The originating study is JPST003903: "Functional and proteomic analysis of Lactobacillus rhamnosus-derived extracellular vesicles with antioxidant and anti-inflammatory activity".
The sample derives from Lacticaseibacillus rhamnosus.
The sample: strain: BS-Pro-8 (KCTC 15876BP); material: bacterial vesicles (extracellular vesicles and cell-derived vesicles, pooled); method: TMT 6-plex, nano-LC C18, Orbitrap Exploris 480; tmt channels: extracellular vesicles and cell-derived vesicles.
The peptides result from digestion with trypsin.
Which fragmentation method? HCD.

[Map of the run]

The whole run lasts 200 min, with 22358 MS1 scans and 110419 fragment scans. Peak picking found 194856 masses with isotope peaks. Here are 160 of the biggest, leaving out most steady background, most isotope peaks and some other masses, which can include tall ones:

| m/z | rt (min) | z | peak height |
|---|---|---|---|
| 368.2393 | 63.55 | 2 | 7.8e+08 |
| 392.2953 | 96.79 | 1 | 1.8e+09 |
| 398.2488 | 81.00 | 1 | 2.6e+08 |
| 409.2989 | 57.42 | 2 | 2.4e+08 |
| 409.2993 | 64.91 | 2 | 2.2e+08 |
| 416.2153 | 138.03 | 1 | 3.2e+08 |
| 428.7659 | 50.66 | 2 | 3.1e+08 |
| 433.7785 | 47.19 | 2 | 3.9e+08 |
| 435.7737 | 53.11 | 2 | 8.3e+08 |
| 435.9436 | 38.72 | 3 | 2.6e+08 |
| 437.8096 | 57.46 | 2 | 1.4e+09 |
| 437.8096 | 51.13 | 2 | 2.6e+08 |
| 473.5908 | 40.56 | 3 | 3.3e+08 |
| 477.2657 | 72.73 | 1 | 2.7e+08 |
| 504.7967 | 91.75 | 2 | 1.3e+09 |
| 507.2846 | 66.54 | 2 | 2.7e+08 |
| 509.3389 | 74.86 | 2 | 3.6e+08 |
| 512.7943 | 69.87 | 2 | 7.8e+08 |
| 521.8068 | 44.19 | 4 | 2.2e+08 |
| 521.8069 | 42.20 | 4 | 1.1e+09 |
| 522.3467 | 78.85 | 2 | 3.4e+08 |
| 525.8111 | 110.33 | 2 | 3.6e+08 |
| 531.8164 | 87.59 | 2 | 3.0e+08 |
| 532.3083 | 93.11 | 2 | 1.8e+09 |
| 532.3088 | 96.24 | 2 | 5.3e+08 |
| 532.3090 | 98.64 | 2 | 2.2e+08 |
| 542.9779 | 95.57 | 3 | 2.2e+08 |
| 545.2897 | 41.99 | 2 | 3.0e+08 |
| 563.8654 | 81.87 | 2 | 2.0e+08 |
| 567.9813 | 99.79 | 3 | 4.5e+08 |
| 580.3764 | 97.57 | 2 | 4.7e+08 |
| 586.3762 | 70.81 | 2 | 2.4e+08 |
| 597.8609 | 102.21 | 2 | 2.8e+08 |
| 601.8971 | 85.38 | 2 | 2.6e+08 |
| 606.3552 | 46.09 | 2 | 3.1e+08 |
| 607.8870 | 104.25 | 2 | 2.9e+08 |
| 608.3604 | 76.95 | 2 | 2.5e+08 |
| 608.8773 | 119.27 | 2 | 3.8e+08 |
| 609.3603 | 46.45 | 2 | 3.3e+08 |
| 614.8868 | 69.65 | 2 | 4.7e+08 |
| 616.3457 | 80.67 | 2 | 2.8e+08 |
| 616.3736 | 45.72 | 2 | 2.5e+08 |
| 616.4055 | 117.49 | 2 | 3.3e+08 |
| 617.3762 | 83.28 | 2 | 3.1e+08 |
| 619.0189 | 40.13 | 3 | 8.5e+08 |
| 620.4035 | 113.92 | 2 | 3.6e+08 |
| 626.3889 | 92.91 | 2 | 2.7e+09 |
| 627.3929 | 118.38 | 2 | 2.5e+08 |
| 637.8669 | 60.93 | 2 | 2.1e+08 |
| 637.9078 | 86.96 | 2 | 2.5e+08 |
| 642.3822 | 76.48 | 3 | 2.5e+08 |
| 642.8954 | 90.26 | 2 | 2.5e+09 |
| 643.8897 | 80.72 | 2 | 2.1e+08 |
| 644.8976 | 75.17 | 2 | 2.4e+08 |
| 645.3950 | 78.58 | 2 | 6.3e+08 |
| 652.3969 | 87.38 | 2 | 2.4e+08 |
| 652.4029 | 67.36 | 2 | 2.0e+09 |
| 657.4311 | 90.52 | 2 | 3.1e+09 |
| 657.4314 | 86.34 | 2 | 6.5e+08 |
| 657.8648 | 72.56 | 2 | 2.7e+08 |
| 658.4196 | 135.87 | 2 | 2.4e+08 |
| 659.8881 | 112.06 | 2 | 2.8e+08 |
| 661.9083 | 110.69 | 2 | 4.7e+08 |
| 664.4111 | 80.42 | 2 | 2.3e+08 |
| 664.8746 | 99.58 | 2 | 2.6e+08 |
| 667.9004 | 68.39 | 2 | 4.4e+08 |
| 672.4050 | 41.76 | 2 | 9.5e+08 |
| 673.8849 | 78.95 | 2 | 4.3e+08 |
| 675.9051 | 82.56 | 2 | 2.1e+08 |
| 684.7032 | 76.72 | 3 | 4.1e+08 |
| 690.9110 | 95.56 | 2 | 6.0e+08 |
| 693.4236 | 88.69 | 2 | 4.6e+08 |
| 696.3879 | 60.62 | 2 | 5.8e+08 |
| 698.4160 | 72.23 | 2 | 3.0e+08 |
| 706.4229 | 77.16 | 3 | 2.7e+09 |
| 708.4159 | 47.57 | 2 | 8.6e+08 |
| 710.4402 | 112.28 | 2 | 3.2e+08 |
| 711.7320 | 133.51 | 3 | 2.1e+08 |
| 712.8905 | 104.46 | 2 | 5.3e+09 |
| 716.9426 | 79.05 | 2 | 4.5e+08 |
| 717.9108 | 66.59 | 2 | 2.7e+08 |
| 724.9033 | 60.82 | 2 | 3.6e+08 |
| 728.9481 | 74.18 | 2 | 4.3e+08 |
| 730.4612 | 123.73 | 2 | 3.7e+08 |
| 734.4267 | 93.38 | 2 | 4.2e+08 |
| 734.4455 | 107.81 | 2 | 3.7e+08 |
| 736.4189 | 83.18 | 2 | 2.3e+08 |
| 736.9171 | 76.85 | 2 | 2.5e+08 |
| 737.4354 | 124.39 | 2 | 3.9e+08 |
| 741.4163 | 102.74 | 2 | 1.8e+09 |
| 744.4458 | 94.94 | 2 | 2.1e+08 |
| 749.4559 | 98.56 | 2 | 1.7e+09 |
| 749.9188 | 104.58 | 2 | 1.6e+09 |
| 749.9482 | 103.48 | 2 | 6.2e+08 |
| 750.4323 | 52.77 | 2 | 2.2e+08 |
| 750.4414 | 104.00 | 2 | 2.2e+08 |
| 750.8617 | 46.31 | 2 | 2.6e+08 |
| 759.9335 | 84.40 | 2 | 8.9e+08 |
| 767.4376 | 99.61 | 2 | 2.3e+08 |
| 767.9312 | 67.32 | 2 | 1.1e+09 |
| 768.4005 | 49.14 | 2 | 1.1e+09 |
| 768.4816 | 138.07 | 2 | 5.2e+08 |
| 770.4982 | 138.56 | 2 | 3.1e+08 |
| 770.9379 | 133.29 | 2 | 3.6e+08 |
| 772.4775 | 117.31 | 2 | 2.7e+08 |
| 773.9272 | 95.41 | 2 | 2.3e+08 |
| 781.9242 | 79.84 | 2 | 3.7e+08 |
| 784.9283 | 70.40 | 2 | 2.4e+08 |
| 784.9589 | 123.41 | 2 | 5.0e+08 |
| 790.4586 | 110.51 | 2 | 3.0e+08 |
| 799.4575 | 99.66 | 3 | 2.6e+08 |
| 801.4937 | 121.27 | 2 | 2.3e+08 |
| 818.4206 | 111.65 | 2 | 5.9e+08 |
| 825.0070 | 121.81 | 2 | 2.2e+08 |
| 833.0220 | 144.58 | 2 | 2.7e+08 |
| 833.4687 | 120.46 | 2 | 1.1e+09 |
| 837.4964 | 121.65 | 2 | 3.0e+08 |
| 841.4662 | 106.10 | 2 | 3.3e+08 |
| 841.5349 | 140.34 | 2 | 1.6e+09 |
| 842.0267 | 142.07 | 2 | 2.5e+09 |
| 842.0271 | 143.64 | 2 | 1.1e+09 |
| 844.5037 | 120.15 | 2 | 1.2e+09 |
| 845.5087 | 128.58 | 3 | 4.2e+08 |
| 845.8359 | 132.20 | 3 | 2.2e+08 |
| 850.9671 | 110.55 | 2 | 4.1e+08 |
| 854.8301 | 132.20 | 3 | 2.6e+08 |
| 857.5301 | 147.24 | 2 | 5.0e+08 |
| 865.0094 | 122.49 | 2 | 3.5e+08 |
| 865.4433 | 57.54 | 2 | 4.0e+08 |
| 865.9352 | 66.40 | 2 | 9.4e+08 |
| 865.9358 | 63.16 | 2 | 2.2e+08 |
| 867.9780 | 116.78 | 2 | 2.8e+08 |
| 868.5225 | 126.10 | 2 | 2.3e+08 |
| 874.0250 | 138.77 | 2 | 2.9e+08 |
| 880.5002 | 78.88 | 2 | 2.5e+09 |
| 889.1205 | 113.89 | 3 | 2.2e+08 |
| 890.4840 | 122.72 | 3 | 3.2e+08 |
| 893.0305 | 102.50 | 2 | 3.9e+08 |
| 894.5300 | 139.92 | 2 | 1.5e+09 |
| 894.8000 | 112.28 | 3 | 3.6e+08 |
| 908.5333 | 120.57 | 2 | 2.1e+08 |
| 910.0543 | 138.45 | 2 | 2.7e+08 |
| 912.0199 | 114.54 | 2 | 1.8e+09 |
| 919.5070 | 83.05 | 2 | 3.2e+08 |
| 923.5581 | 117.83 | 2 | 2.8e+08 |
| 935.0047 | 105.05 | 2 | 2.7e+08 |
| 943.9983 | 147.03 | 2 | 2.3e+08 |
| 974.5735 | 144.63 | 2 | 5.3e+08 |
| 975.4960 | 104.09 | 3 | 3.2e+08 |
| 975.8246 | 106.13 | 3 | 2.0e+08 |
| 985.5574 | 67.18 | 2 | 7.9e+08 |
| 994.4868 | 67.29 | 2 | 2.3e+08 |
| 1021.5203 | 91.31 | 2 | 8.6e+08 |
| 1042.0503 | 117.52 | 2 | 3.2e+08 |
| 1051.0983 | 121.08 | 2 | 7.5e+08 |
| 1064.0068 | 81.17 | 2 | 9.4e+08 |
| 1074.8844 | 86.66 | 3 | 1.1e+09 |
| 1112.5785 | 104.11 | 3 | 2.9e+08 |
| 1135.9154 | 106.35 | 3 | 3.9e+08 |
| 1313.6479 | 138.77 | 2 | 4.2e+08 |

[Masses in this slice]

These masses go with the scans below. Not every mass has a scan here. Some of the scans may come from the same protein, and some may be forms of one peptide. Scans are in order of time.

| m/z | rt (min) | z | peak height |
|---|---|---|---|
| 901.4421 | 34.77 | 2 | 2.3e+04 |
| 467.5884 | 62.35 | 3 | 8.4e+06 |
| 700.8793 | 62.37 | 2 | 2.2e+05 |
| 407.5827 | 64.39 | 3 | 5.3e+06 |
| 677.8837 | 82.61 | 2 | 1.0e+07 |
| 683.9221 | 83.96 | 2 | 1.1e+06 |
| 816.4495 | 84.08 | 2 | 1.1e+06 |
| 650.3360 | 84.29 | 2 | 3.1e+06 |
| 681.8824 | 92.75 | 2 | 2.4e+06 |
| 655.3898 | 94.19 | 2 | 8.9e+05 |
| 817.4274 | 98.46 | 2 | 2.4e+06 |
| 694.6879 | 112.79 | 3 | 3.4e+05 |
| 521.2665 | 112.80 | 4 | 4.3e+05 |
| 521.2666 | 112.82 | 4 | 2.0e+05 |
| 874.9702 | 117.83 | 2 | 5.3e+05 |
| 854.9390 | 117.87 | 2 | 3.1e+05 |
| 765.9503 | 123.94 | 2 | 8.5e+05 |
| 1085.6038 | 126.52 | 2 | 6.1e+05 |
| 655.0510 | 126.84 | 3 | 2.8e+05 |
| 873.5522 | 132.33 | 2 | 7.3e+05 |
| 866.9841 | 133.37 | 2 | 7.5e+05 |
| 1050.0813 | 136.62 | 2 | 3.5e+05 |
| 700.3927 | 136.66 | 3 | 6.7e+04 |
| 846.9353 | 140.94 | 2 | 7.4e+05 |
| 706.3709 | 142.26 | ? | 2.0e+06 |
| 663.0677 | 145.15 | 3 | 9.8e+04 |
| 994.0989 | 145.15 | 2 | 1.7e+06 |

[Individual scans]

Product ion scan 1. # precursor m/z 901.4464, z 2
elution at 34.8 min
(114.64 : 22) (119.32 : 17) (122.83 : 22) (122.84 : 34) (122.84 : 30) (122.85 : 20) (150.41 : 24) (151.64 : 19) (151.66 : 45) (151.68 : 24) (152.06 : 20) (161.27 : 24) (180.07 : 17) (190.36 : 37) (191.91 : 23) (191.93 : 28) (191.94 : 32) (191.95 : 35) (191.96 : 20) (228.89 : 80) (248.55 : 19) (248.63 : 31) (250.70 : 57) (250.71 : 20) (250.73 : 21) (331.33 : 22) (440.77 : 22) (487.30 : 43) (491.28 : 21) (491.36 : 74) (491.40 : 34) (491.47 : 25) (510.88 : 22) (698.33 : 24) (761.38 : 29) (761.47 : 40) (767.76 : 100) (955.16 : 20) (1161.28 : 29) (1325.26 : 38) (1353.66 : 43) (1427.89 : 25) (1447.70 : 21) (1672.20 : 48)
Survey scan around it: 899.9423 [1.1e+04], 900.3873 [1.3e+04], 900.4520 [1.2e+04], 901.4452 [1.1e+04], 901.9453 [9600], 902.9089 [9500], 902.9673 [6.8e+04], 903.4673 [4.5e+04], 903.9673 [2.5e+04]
Match: no confident match

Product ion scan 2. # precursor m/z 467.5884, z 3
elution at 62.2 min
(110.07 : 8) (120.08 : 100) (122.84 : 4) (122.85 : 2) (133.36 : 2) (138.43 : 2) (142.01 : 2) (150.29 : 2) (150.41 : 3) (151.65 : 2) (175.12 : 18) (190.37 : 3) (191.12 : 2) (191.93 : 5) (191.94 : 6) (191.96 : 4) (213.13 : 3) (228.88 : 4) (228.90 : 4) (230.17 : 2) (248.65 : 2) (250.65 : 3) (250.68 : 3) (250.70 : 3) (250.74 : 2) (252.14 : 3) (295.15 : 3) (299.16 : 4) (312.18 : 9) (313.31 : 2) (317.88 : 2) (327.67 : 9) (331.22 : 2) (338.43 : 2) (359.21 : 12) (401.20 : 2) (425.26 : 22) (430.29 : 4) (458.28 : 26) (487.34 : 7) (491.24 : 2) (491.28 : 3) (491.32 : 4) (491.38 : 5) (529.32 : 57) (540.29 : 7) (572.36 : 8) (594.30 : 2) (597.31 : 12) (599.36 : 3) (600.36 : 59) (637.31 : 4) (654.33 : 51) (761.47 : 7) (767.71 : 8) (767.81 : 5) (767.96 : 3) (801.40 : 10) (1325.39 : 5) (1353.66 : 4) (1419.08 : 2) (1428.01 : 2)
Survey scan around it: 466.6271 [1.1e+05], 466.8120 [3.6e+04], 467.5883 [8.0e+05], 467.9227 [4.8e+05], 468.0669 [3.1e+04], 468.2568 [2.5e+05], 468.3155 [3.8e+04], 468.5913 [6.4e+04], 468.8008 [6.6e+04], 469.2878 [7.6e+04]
Match: (tmt)-EVAAFGGDIHR 0.99
Annotated peaks:
110.07	immonium H
120.08	immonium F
175.12	y1
213.13	y3²⁺
230.17	intact tag
295.15	y2-NH3
299.16	y5²⁺
312.18	y2
327.67	y6²⁺
331.22	a1
359.21	b1
401.20	y7²⁺
425.26	y3
430.29	a2
458.28	b2
529.32	b3
540.29	y4
572.36	a4
597.31	y5
600.36	b4
637.31	y6-NH3
654.33	y6
801.40	y7

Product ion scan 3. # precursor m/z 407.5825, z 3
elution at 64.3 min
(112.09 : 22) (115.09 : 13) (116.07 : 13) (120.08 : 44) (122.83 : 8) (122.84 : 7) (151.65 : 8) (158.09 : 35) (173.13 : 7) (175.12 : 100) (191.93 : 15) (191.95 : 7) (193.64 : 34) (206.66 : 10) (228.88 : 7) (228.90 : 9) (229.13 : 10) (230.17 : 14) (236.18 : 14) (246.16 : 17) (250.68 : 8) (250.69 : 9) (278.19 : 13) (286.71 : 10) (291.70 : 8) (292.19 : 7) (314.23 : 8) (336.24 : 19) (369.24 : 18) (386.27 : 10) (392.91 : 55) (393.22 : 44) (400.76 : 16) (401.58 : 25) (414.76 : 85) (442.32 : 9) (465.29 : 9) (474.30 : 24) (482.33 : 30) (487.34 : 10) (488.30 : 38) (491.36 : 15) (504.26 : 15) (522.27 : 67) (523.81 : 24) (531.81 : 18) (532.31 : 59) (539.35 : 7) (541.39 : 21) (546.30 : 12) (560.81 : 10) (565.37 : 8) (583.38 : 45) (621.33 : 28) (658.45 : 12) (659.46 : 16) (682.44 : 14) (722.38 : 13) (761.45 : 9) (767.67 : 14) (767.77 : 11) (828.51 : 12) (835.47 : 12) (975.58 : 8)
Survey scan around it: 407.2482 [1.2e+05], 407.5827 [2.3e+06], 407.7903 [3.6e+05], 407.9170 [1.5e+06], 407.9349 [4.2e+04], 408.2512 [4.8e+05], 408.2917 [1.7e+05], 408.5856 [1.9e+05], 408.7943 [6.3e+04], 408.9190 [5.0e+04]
Match: (tmt)-RLTVEFAR 0.99
Annotated peaks:
112.09	immonium R-NH3
120.08	immonium F
158.09	y1-NH3
175.12	y1
193.64	b1²⁺
229.13	y2-NH3
230.17	intact tag
246.16	y2
291.70	b3-H2O²⁺
292.19	b3-NH3²⁺
386.27	b1
393.22	y3
401.58	parent-H2O³⁺
414.76	b5²⁺
482.33	b2-NH3
488.30	b6²⁺
504.26	y4-H2O
522.27	y4
523.81	b7²⁺
583.38	b3-NH3
621.33	y5
682.44	b4-NH3
722.38	y6
828.51	b5
835.47	y7
975.58	b6

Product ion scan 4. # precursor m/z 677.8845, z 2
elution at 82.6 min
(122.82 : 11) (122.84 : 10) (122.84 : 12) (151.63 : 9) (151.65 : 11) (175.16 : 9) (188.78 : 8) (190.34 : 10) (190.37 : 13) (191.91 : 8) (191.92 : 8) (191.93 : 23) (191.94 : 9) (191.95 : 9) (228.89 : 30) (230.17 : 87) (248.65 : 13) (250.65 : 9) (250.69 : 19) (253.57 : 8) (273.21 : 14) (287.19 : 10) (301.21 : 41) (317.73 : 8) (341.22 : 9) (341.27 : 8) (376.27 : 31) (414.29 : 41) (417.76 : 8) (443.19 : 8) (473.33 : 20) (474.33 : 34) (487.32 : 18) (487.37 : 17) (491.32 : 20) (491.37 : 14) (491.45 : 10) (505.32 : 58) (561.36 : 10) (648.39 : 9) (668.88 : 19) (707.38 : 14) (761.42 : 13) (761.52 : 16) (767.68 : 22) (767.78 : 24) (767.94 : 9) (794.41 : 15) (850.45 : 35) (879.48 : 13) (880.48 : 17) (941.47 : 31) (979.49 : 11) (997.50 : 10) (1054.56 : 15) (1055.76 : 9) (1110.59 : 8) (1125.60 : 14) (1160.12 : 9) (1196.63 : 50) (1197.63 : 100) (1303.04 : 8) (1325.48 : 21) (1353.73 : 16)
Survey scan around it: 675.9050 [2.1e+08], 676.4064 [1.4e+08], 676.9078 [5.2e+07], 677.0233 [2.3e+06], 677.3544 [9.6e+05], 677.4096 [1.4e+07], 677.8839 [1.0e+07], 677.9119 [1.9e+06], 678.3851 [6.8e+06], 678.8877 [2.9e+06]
Match: (tmt)-ALFSSDEK(tmt) 0.99
Annotated peaks:
230.17	intact tag
273.21	a1
301.21	b1
376.27	y1
414.29	b2
505.32	y2
561.36	b3
648.39	b4
668.88	parent-H2O²⁺
707.38	y4
794.41	y5
850.45	b6
941.47	y6
979.49	b7
1054.56	y7

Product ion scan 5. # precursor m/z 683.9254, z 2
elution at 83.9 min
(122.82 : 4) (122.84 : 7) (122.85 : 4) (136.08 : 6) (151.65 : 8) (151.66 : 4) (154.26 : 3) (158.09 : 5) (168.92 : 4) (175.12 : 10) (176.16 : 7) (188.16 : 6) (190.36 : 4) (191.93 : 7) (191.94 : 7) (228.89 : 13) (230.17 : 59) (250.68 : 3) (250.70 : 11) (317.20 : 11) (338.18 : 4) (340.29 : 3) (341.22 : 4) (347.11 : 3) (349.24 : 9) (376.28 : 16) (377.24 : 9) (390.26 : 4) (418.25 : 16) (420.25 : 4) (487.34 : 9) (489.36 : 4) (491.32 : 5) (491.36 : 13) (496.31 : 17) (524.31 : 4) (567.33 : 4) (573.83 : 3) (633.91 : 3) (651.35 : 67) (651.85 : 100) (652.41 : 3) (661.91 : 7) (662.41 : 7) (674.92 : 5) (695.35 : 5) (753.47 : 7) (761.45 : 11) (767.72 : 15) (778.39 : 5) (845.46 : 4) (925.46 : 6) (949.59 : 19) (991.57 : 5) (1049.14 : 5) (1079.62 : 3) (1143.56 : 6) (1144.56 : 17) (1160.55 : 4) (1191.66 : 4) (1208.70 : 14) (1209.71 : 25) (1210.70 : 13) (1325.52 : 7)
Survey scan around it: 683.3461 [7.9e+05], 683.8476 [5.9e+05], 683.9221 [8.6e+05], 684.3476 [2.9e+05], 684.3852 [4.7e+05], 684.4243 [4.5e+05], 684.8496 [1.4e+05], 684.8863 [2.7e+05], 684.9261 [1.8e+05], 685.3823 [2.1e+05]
Match: (tmt)-STPVTYLK(tmt) 0.99
Annotated peaks:
136.08	immonium Y
230.17	intact tag
317.20	b1
376.28	y1
377.24	y4²⁺
390.26	a2
418.25	b2
489.36	y2
674.92	parent-H2O²⁺
753.47	y4
949.59	y6
991.57	b7

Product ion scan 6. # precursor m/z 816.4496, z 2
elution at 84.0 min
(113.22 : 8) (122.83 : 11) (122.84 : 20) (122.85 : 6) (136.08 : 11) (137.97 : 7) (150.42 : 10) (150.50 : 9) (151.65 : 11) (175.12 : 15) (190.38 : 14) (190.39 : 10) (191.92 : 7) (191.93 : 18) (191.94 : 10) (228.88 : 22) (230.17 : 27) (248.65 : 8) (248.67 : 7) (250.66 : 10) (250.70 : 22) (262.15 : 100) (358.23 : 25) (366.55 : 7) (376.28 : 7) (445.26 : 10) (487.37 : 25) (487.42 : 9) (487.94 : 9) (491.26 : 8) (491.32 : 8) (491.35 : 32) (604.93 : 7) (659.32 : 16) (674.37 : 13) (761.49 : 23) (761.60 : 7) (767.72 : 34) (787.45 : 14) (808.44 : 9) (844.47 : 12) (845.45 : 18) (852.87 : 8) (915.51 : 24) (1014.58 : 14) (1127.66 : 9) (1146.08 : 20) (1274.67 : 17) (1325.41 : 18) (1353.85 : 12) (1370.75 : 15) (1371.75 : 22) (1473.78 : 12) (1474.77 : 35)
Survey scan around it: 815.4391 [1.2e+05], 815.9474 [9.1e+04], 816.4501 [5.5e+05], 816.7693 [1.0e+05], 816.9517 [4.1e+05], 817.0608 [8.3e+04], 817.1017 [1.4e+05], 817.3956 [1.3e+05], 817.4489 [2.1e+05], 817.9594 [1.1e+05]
Match: (tmt)-QSTQLGAVLGADSR 0.99
Annotated peaks:
175.12	y1
230.17	intact tag
262.15	y2
358.23	b1
445.26	b2
674.37	b4
787.45	b5
844.47	b6
845.45	y9
915.51	b7
1014.58	b8
1127.66	b9
1274.67	y13
1370.75	b12
1371.75	b12 isotope

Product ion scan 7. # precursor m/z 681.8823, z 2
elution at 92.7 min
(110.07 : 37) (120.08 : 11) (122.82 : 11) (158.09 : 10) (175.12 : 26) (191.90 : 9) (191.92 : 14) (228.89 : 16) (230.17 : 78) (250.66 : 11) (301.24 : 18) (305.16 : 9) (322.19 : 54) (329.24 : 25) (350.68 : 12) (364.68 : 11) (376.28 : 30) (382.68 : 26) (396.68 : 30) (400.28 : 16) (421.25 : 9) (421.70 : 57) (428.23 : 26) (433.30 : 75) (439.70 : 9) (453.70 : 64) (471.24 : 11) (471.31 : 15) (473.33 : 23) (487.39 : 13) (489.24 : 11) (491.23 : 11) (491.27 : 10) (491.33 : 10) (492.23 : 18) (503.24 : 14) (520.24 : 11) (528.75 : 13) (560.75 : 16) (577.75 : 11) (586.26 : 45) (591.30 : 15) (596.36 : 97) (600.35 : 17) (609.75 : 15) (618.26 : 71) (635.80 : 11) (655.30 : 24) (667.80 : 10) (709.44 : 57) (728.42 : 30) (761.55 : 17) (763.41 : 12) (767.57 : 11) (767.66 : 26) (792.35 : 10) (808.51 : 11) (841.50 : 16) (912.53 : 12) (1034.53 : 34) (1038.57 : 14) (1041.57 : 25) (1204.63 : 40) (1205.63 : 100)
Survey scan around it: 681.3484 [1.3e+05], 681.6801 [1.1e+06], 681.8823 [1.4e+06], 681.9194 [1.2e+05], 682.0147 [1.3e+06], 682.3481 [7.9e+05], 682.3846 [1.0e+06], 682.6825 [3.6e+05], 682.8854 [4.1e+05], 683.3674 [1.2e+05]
Match: (tmt)-VAAEQIAEFR 0.99
Annotated peaks:
120.08	immonium F
158.09	y1-NH3
175.12	y1
230.17	intact tag
301.24	a1
305.16	y2-NH3
322.19	y2
329.24	b1
400.28	b2
471.31	b3
600.35	b4
763.41	y6
841.50	b6
912.53	b7
1034.53	y9
1041.57	b8
Probably mixed in: (tmt)-M(ox)DYHNVDDVLYGK(tmt), 3+, precursor 681.68. Ions: y1 376.28, y2 433.30, b2 492.23, y3 596.36, b3 655.30, y4 709.44, b4 792.35, y5 808.51, y7 1038.57

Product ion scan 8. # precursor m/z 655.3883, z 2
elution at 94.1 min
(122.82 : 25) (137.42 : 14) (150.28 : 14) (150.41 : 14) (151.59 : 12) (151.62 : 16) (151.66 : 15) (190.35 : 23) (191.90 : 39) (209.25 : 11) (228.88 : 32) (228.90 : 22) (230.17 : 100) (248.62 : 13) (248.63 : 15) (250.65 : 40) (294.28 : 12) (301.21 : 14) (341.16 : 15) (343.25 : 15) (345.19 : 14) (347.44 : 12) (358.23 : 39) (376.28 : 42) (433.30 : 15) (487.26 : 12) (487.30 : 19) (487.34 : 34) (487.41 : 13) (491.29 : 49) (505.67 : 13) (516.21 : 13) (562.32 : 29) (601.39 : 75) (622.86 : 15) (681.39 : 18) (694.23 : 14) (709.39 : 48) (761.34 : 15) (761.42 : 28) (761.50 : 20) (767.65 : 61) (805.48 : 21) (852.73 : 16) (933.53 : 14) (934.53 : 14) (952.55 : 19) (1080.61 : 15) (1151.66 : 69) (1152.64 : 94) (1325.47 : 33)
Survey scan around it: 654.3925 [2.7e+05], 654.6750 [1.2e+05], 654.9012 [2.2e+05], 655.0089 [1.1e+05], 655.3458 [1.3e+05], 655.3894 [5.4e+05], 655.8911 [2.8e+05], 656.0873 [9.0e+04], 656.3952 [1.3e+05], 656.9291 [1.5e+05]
Match: (tmt)-QFGFPAGK(tmt) 0.99
Annotated peaks:
230.17	intact tag
358.23	b1
376.28	y1
433.30	y2
562.32	b3
601.39	y4
681.39	a4
709.39	b4
805.48	y6
952.55	y7

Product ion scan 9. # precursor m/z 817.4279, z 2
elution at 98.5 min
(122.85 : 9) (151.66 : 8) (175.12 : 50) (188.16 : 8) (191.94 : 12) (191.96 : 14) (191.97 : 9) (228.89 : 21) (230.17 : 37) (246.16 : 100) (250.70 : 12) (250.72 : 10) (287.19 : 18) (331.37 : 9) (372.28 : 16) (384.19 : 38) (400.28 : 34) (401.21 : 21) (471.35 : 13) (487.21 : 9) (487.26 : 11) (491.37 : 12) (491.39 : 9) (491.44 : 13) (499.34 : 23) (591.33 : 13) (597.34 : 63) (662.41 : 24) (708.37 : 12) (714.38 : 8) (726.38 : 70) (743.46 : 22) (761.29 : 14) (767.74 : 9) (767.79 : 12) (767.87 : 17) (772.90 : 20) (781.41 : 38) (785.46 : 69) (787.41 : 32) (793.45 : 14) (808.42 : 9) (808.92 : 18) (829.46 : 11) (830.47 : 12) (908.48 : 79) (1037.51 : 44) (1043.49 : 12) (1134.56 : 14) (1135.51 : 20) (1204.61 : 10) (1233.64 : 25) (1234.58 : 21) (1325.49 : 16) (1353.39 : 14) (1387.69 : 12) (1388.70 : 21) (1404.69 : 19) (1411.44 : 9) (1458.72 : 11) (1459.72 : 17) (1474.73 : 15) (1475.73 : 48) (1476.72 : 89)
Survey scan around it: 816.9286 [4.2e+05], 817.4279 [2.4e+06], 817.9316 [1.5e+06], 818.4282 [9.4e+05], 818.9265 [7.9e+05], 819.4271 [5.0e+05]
Match: (tmt)-GIVYMDEPVPER 0.99
Annotated peaks:
175.12	y1
230.17	intact tag
287.19	b1
372.28	a2
384.19	y3-NH3
400.28	b2
401.21	y3
471.35	a3
499.34	b3
597.34	y5
662.41	b4
708.37	y6-H2O
726.38	y6
793.45	b5
808.42	parent-H2O²⁺
808.92	parent-NH3²⁺
908.48	b6
1037.51	b7
1134.56	b8
1135.51	y9
1233.64	b9
1234.58	y10
1459.72	b11

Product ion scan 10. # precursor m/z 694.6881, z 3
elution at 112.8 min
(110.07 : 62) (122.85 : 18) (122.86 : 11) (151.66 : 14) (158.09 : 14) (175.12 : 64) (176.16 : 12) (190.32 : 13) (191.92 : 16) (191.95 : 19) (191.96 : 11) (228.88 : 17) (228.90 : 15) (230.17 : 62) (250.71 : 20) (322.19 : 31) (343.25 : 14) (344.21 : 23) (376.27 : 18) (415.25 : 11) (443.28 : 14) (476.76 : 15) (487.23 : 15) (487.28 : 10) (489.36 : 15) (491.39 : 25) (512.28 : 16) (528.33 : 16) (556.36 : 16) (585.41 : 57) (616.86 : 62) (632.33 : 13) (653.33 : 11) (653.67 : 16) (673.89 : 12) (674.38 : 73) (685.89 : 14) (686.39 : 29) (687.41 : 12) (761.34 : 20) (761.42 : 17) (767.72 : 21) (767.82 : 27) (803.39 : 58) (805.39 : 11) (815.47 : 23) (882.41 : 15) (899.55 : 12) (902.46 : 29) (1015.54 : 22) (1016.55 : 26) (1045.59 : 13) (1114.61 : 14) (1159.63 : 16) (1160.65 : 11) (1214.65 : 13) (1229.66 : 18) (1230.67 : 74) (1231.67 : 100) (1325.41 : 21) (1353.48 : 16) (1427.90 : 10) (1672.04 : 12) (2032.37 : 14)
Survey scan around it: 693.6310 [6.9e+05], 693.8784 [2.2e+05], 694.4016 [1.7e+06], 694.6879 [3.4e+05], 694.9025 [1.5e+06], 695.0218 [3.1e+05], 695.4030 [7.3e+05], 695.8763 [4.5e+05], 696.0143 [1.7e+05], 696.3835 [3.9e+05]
Match: (tmt)-NVIMQHAITGM(ox)GFDFR 0.99
Annotated peaks:
110.07	immonium H
158.09	y1-NH3
175.12	y1
230.17	intact tag
322.19	y2
344.21	b1
443.28	b2
476.76	b6²⁺
512.28	b7²⁺
556.36	b3
687.41	b4
815.47	b5
882.41	y8-CH4SO

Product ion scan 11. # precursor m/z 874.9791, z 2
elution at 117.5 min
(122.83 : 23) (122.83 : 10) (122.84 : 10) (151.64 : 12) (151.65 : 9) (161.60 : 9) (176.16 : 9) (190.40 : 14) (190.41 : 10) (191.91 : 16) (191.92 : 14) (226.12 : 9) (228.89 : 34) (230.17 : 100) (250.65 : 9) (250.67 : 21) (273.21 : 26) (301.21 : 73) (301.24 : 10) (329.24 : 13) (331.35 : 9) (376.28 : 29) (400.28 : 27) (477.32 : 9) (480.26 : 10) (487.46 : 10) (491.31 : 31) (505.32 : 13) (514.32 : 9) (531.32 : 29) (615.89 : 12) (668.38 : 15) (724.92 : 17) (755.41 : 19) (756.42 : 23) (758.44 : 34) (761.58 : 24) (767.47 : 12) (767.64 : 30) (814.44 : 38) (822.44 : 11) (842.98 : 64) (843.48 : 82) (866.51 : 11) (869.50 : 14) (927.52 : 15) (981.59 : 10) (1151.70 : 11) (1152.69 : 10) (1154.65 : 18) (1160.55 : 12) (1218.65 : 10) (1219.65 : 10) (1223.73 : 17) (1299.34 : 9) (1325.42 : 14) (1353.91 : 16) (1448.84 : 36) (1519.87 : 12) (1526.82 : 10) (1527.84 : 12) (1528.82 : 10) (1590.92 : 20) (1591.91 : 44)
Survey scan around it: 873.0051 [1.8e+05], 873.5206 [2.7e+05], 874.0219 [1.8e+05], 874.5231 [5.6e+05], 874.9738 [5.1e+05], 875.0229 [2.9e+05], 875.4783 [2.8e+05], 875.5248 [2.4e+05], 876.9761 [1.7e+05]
Match: (tmt)-VAMPADIPAM(ox)MK(tmt) 0.45; or (tmt)-VAMPADIPAMM(ox)K(tmt) 0.45
Annotated peaks, taking the likeliest candidate:
230.17	intact tag
301.24	a1
329.24	b1
376.28	y1
400.28	b2
531.32	b3
758.44	y5-CH4SO
814.44	b6
822.44	y5
842.98	parent-CH4SO²⁺
843.48	parent-CH4SO²⁺ isotope
927.52	b7
1154.65	y9-CH4SO
1218.65	y9
1219.65	y9 isotope

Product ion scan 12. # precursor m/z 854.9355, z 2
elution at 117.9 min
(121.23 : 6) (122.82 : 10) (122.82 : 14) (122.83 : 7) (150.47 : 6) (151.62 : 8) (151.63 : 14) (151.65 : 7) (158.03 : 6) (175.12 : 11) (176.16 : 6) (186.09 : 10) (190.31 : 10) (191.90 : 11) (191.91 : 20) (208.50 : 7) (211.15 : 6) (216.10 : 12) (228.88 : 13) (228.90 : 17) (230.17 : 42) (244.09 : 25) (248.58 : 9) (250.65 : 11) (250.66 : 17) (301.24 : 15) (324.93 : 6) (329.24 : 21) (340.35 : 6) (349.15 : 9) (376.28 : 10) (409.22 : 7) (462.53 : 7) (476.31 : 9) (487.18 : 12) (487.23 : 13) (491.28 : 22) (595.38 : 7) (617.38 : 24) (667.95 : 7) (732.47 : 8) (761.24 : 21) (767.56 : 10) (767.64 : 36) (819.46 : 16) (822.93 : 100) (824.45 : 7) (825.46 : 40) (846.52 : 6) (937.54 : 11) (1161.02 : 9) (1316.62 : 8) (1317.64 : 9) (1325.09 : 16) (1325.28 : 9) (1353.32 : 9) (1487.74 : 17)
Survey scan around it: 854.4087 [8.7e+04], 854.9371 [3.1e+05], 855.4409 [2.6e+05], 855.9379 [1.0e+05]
Match: (tmt)-VFFSNIM(ox)SEAYR 0.90
Annotated peaks:
175.12	y1
230.17	intact tag
301.24	a1
329.24	b1
409.22	y3
476.31	b2
595.38	a3
822.93	parent-CH4SO²⁺
824.45	b5
937.54	b6
1316.62	y11-CH4SO
1317.64	y11-CH4SO isotope

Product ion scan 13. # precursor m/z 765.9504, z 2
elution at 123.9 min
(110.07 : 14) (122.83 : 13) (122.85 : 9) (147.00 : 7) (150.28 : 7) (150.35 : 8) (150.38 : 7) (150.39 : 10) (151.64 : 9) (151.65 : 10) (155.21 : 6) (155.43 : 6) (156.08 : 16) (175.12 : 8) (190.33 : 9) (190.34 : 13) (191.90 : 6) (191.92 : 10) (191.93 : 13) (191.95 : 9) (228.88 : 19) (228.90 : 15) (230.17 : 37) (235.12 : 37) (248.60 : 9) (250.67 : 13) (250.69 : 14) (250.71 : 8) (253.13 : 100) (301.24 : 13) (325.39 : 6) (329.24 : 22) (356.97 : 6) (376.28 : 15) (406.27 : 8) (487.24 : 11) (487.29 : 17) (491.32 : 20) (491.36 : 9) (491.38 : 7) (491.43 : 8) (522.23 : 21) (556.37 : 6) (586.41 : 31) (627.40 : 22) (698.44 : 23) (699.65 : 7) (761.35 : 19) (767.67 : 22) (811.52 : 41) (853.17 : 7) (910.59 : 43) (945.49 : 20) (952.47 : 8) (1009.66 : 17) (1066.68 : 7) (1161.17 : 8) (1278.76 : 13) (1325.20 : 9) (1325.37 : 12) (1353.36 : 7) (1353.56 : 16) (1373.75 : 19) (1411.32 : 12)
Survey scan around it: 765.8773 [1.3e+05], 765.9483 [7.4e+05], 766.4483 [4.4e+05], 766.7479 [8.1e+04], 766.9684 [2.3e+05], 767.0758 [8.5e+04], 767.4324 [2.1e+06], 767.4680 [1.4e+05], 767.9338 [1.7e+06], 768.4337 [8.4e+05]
Match: (tmt)-VAGVAALVVGPDPH 0.99
Annotated peaks:
110.07	immonium H
156.08	y1
230.17	intact tag
235.12	y2-H2O
253.13	y2
301.24	a1
329.24	b1
522.23	y5
556.37	b4
627.40	b5
698.44	b6
811.52	b7
910.59	b8
1009.66	b9
1066.68	b10
1278.76	b12

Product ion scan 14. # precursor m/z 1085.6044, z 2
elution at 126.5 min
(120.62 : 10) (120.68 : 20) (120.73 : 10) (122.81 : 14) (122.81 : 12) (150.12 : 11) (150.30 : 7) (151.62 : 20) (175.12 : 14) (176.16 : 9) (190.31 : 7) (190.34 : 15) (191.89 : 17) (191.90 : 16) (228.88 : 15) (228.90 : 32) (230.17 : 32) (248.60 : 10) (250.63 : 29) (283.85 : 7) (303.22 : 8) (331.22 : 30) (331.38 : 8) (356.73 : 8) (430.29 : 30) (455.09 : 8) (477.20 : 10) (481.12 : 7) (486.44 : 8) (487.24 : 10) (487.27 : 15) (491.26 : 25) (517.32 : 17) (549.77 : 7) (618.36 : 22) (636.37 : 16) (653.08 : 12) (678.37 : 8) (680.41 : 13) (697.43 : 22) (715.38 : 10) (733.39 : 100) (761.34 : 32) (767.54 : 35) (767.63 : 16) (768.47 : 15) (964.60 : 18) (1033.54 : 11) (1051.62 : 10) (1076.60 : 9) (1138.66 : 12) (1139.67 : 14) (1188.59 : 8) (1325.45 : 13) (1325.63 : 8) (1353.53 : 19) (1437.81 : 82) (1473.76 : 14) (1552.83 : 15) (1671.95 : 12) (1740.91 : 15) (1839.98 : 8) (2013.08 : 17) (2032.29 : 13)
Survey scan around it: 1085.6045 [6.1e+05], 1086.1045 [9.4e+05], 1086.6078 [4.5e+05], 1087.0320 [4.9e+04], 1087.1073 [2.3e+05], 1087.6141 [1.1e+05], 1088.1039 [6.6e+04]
Match: (tmt)-TVSTN(deam)GLESSPVAPALAGLR 0.99
Annotated peaks:
175.12	y1
230.17	intact tag
303.22	a1
331.22	b1
430.29	b2
517.32	b3
618.36	b4
680.41	y7-NH3
697.43	y7
715.38	b5-H2O
733.39	b5
768.47	y8
964.60	y10
1051.62	y11
1076.60	parent-H2O²⁺
1138.66	y12
1139.67	y12 isotope
1188.59	b10-H2O
1437.81	y15
1473.76	b13
1552.83	y16
1740.91	y18
1839.98	y19

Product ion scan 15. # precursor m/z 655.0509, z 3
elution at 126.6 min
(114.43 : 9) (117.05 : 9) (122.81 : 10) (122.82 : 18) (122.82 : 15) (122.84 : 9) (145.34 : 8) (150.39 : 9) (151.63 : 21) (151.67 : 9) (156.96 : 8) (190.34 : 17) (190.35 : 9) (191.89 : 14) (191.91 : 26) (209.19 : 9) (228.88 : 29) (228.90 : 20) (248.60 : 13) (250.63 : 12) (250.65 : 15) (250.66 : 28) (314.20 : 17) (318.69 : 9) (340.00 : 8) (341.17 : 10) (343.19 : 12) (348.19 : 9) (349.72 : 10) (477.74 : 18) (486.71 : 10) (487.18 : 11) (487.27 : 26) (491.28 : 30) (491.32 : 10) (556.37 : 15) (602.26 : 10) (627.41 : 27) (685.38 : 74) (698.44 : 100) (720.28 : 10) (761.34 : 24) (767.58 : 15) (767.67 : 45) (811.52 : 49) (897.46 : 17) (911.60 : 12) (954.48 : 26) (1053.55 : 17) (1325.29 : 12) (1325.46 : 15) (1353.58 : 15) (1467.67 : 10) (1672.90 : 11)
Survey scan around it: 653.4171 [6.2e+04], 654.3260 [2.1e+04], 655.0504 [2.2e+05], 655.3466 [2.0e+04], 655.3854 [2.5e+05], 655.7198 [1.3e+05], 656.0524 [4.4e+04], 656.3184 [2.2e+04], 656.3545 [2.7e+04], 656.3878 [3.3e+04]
Relative to scan 13, this peptide measures about 432.24 Da heavier. The peaks in common include scan 13's b4, b5, b6 and b7. Moved by the same mass: scan 13's y2 to 685.38 (y5 here), y5 to 954.48 (y8 here).
Match: (tmt)-VAGVAALVVGPDPHYLR 0.99
Annotated peaks:
343.19	y5²⁺
477.74	y8²⁺
556.37	b4
627.41	b5
685.38	y5
698.44	b6
811.52	b7
897.46	y7
954.48	y8
1053.55	y9

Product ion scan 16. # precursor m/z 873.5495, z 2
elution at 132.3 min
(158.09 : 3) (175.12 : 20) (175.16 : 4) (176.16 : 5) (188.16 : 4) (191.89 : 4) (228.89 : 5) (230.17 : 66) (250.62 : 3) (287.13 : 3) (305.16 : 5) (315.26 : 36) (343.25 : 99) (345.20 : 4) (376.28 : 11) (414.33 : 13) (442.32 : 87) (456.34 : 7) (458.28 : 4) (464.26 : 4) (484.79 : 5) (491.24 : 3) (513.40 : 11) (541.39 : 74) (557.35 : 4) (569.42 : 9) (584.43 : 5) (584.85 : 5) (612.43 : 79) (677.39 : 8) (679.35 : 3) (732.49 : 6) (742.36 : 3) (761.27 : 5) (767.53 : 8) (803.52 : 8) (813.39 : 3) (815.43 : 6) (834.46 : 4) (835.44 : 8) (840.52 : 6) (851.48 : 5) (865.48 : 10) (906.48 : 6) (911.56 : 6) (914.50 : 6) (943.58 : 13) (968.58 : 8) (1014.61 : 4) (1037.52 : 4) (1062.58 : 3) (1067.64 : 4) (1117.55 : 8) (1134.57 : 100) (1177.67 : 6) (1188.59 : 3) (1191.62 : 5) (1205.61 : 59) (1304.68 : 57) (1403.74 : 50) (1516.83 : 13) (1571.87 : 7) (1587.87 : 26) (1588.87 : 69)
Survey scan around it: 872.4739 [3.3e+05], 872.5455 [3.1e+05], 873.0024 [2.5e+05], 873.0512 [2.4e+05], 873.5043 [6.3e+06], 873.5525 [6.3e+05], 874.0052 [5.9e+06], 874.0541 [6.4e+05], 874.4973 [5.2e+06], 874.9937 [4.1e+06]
Match: (tmt)-LLLYAPQQTLK(tmt) 0.99
Annotated peaks:
230.17	intact tag
315.26	a1
343.25	b1
376.28	y1
456.34	b2
569.42	b3
732.49	b4
803.52	b5
943.58	y6
1014.61	y7
1177.67	y8
Probably mixed in: (tmt)-DIVEEVMQQAK(tmt), 2+, precursor 874.49. Ions: b2 458.28, b3 557.35, b5 815.43, b6 914.50, y7 1062.58, y8 1191.62

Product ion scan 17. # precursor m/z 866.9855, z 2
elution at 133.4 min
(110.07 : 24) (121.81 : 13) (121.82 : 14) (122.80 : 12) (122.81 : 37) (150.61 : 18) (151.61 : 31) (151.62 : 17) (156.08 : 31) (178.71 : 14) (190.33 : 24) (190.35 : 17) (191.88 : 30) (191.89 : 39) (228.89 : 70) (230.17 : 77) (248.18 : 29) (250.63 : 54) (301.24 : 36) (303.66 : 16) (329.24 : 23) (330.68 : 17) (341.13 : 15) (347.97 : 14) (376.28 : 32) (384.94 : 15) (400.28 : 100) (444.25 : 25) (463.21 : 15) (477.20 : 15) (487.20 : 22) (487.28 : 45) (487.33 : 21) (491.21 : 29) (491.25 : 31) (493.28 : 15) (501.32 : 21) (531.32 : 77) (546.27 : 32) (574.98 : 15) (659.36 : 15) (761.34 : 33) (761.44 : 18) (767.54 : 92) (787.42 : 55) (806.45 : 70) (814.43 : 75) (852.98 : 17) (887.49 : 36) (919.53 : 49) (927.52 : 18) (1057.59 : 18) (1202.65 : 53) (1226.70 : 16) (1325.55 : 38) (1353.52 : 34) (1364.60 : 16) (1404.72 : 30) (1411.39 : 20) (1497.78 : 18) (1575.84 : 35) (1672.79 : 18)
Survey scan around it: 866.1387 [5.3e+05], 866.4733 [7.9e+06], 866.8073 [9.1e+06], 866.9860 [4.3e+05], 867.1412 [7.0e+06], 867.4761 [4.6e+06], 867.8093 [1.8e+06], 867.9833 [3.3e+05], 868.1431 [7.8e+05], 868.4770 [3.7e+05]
Match: (tmt)-VAMPADIPAMMK(tmt) 0.99
Annotated peaks:
230.17	intact tag
301.24	a1
329.24	b1
376.28	y1
400.28	b2
531.32	b3
806.45	y5
814.43	b6
919.53	y6
927.52	b7
1202.65	y9
1404.72	y11

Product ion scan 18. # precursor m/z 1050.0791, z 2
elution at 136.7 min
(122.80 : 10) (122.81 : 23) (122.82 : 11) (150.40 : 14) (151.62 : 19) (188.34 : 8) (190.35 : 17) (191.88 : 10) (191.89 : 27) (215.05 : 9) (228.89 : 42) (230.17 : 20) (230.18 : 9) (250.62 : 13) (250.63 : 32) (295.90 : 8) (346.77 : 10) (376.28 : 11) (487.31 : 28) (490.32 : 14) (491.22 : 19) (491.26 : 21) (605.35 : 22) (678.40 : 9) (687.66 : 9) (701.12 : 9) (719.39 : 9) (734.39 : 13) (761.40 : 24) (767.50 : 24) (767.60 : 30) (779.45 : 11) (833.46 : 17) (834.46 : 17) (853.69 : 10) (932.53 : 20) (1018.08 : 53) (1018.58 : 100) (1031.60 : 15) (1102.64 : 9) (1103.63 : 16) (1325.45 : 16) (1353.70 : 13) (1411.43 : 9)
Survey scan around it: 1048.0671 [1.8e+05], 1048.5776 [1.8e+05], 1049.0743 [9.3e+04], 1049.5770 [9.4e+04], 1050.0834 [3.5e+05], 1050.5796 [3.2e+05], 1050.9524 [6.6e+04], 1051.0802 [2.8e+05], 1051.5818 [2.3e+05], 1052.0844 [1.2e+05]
Match: (tmt)-LFDEVVVAAM(ox)TNTSK(tmt) 0.99
Annotated peaks:
230.17	intact tag
376.28	y1
490.32	b2
605.35	b3
678.40	y4
734.39	b4
779.45	y5
833.46	b5
834.46	b5 isotope
932.53	b6
1018.08	parent-CH4SO²⁺
1018.58	parent-CH4SO²⁺ isotope
1031.60	b7
1102.64	b8
1103.63	y9-CH4SO

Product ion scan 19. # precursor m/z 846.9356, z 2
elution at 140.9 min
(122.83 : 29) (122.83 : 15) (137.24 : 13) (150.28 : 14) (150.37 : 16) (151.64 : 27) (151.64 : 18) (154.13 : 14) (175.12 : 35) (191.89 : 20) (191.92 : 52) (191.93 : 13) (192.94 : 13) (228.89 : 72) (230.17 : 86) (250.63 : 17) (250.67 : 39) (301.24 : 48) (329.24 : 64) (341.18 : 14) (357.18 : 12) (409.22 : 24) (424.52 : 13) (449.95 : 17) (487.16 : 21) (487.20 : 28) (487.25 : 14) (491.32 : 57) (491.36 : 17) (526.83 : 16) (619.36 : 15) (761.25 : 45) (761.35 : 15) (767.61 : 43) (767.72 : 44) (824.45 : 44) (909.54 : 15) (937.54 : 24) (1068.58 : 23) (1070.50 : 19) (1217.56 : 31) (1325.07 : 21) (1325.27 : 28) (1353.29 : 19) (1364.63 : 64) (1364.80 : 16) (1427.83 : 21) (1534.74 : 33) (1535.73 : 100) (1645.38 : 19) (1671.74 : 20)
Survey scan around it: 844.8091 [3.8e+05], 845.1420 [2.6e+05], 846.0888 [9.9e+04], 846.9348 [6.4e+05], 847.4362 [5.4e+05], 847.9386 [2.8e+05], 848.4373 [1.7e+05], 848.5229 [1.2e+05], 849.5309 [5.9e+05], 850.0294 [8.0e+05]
Against scan 12, this peptide measures about 16.00 Da lighter. The peaks in common include scan 12's b1, b5, b6, y1 and y3.
Match: (tmt)-VFFSNIMSEAYR 0.99
Annotated peaks:
175.12	y1
230.17	intact tag
301.24	a1
329.24	b1
409.22	y3
824.45	b5
909.54	a6
937.54	b6
1068.58	b7
1070.50	y9
1217.56	y10
1364.63	y11

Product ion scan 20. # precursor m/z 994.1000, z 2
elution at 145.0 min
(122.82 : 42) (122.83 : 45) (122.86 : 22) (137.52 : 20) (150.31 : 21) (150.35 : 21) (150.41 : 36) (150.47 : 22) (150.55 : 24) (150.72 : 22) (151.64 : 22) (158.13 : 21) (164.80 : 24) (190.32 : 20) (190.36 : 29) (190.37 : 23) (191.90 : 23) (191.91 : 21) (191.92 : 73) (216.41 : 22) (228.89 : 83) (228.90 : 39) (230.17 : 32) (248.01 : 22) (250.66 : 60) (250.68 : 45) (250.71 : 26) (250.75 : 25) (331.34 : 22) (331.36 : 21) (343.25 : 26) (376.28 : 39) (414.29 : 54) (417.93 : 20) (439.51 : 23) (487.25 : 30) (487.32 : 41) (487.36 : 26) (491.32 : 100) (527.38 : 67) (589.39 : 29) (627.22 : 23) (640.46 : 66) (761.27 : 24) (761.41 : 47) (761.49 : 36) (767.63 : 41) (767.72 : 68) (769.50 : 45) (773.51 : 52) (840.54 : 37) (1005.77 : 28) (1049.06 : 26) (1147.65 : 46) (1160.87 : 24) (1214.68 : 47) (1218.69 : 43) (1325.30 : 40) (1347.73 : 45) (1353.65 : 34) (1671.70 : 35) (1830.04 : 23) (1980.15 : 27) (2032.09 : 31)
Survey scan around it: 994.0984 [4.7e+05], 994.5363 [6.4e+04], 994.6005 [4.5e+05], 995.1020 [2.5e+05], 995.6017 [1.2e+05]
Match: (tmt)-LALIEASTADIANVK(tmt) 0.99
Annotated peaks:
230.17	intact tag
343.25	b1
376.28	y1
414.29	b2
527.38	b3
589.39	y3
640.46	b4
769.50	b5
773.51	y5
840.54	b6
1147.65	y9
1214.68	b10
1218.69	y10
1347.73	y11

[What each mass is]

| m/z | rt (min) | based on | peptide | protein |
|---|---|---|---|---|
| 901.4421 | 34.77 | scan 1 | unlabelled | - |
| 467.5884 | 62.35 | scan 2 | (tmt)-EVAAFGGDIHR | coaD |
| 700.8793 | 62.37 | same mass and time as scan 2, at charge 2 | (tmt)-EVAAFGGDIHR | coaD |
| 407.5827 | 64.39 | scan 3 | (tmt)-RLTVEFAR | coaD |
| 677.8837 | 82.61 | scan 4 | (tmt)-ALFSSDEK(tmt) | coaD |
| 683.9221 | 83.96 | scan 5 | (tmt)-STPVTYLK(tmt) | UvrABC system protein A (A0AAP8J3B4) |
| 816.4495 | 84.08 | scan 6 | (tmt)-QSTQLGAVLGADSR | Sucrose-6-phosphate hydrolase (A0AAX0JZD8) |
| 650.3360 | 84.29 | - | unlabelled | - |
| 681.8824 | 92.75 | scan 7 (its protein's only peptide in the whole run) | (tmt)-VAAEQIAEFR | DUF2508 domain-containing protein (A0A0D6U5J2) (rests on one peptide) |
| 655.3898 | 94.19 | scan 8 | (tmt)-QFGFPAGK(tmt) | Sucrose-6-phosphate hydrolase (A0AAX0JZD8) |
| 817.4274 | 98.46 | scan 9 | (tmt)-GIVYMDEPVPER | N-acetyltransferase domain-containing protein (A0A6N2XZG8) |
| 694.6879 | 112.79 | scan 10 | (tmt)-NVIMQHAITGM(ox)GFDFR | N-acetyltransferase domain-containing protein (A0A6N2XZG8) |
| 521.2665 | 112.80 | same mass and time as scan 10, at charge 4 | (tmt)-NVIMQHAITGM(ox)GFDFR | N-acetyltransferase domain-containing protein (A0A6N2XZG8) |
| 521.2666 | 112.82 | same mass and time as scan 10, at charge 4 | (tmt)-NVIMQHAITGM(ox)GFDFR | N-acetyltransferase domain-containing protein (A0A6N2XZG8) |
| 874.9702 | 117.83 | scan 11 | (tmt)-VAMPADIPAM(ox)MK(tmt) (site uncertain) | N-acetyltransferase domain-containing protein (A0A6N2XZG8) |
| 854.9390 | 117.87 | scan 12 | (tmt)-VFFSNIM(ox)SEAYR | N-acetyltransferase domain-containing protein (A0A6N2XZG8) |
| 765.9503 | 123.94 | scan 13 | (tmt)-VAGVAALVVGPDPH | N-acetyltransferase domain-containing protein (A0A6N2XZG8) |
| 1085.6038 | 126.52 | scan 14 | (tmt)-TVSTN(deam)GLESSPVAPALAGLR | Phage tail protein (A0AAP8IZK3) |
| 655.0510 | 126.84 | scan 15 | (tmt)-VAGVAALVVGPDPHYLR | N-acetyltransferase domain-containing protein (A0A6N2XZG8) |
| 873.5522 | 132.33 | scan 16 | (tmt)-LLLYAPQQTLK(tmt) | UvrABC system protein A (A0AAP8J3B4) |
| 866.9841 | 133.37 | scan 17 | (tmt)-VAMPADIPAMMK(tmt) | N-acetyltransferase domain-containing protein (A0A6N2XZG8) |
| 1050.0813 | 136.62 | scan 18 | (tmt)-LFDEVVVAAM(ox)TNTSK(tmt) | coaD |
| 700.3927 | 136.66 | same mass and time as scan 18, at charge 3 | (tmt)-LFDEVVVAAM(ox)TNTSK(tmt) | coaD |
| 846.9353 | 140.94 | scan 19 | (tmt)-VFFSNIMSEAYR | N-acetyltransferase domain-containing protein (A0A6N2XZG8) |
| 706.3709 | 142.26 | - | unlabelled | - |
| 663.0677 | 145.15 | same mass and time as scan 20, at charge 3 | (tmt)-LALIEASTADIANVK(tmt) | coaD |
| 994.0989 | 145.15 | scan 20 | (tmt)-LALIEASTADIANVK(tmt) | coaD |

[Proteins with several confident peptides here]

- Scans 2, 3, 4, 18 and 20: 5 peptides of Phosphopantetheine adenylyltransferase (coaD, A0A7Y7QDP3). These scans cover residues 29-43, 45-67, 74-81 and 136-146 of its 167 residues.
- Scans 5 and 16: 2 peptides of UvrABC system protein A (CYJ91_02770, A0AAP8J3B4). These scans cover residues 204-214 and 517-524 of its 757 residues.
- Scans 6 and 8: 2 peptides of Sucrose-6-phosphate hydrolase (BWR10_10055, A0AAX0JZD8). These scans cover residues 136-149 and 425-432 of its 492 residues.
- Scans 9, 10, 11, 12, 13, 15, 17 and 19: 6 peptides of N-acetyltransferase domain-containing protein (LRLFYP97_00786, A0A6N2XZG8). These scans cover residues 57-68, 113-129, 161-172 and 186-213 of its 223 residues.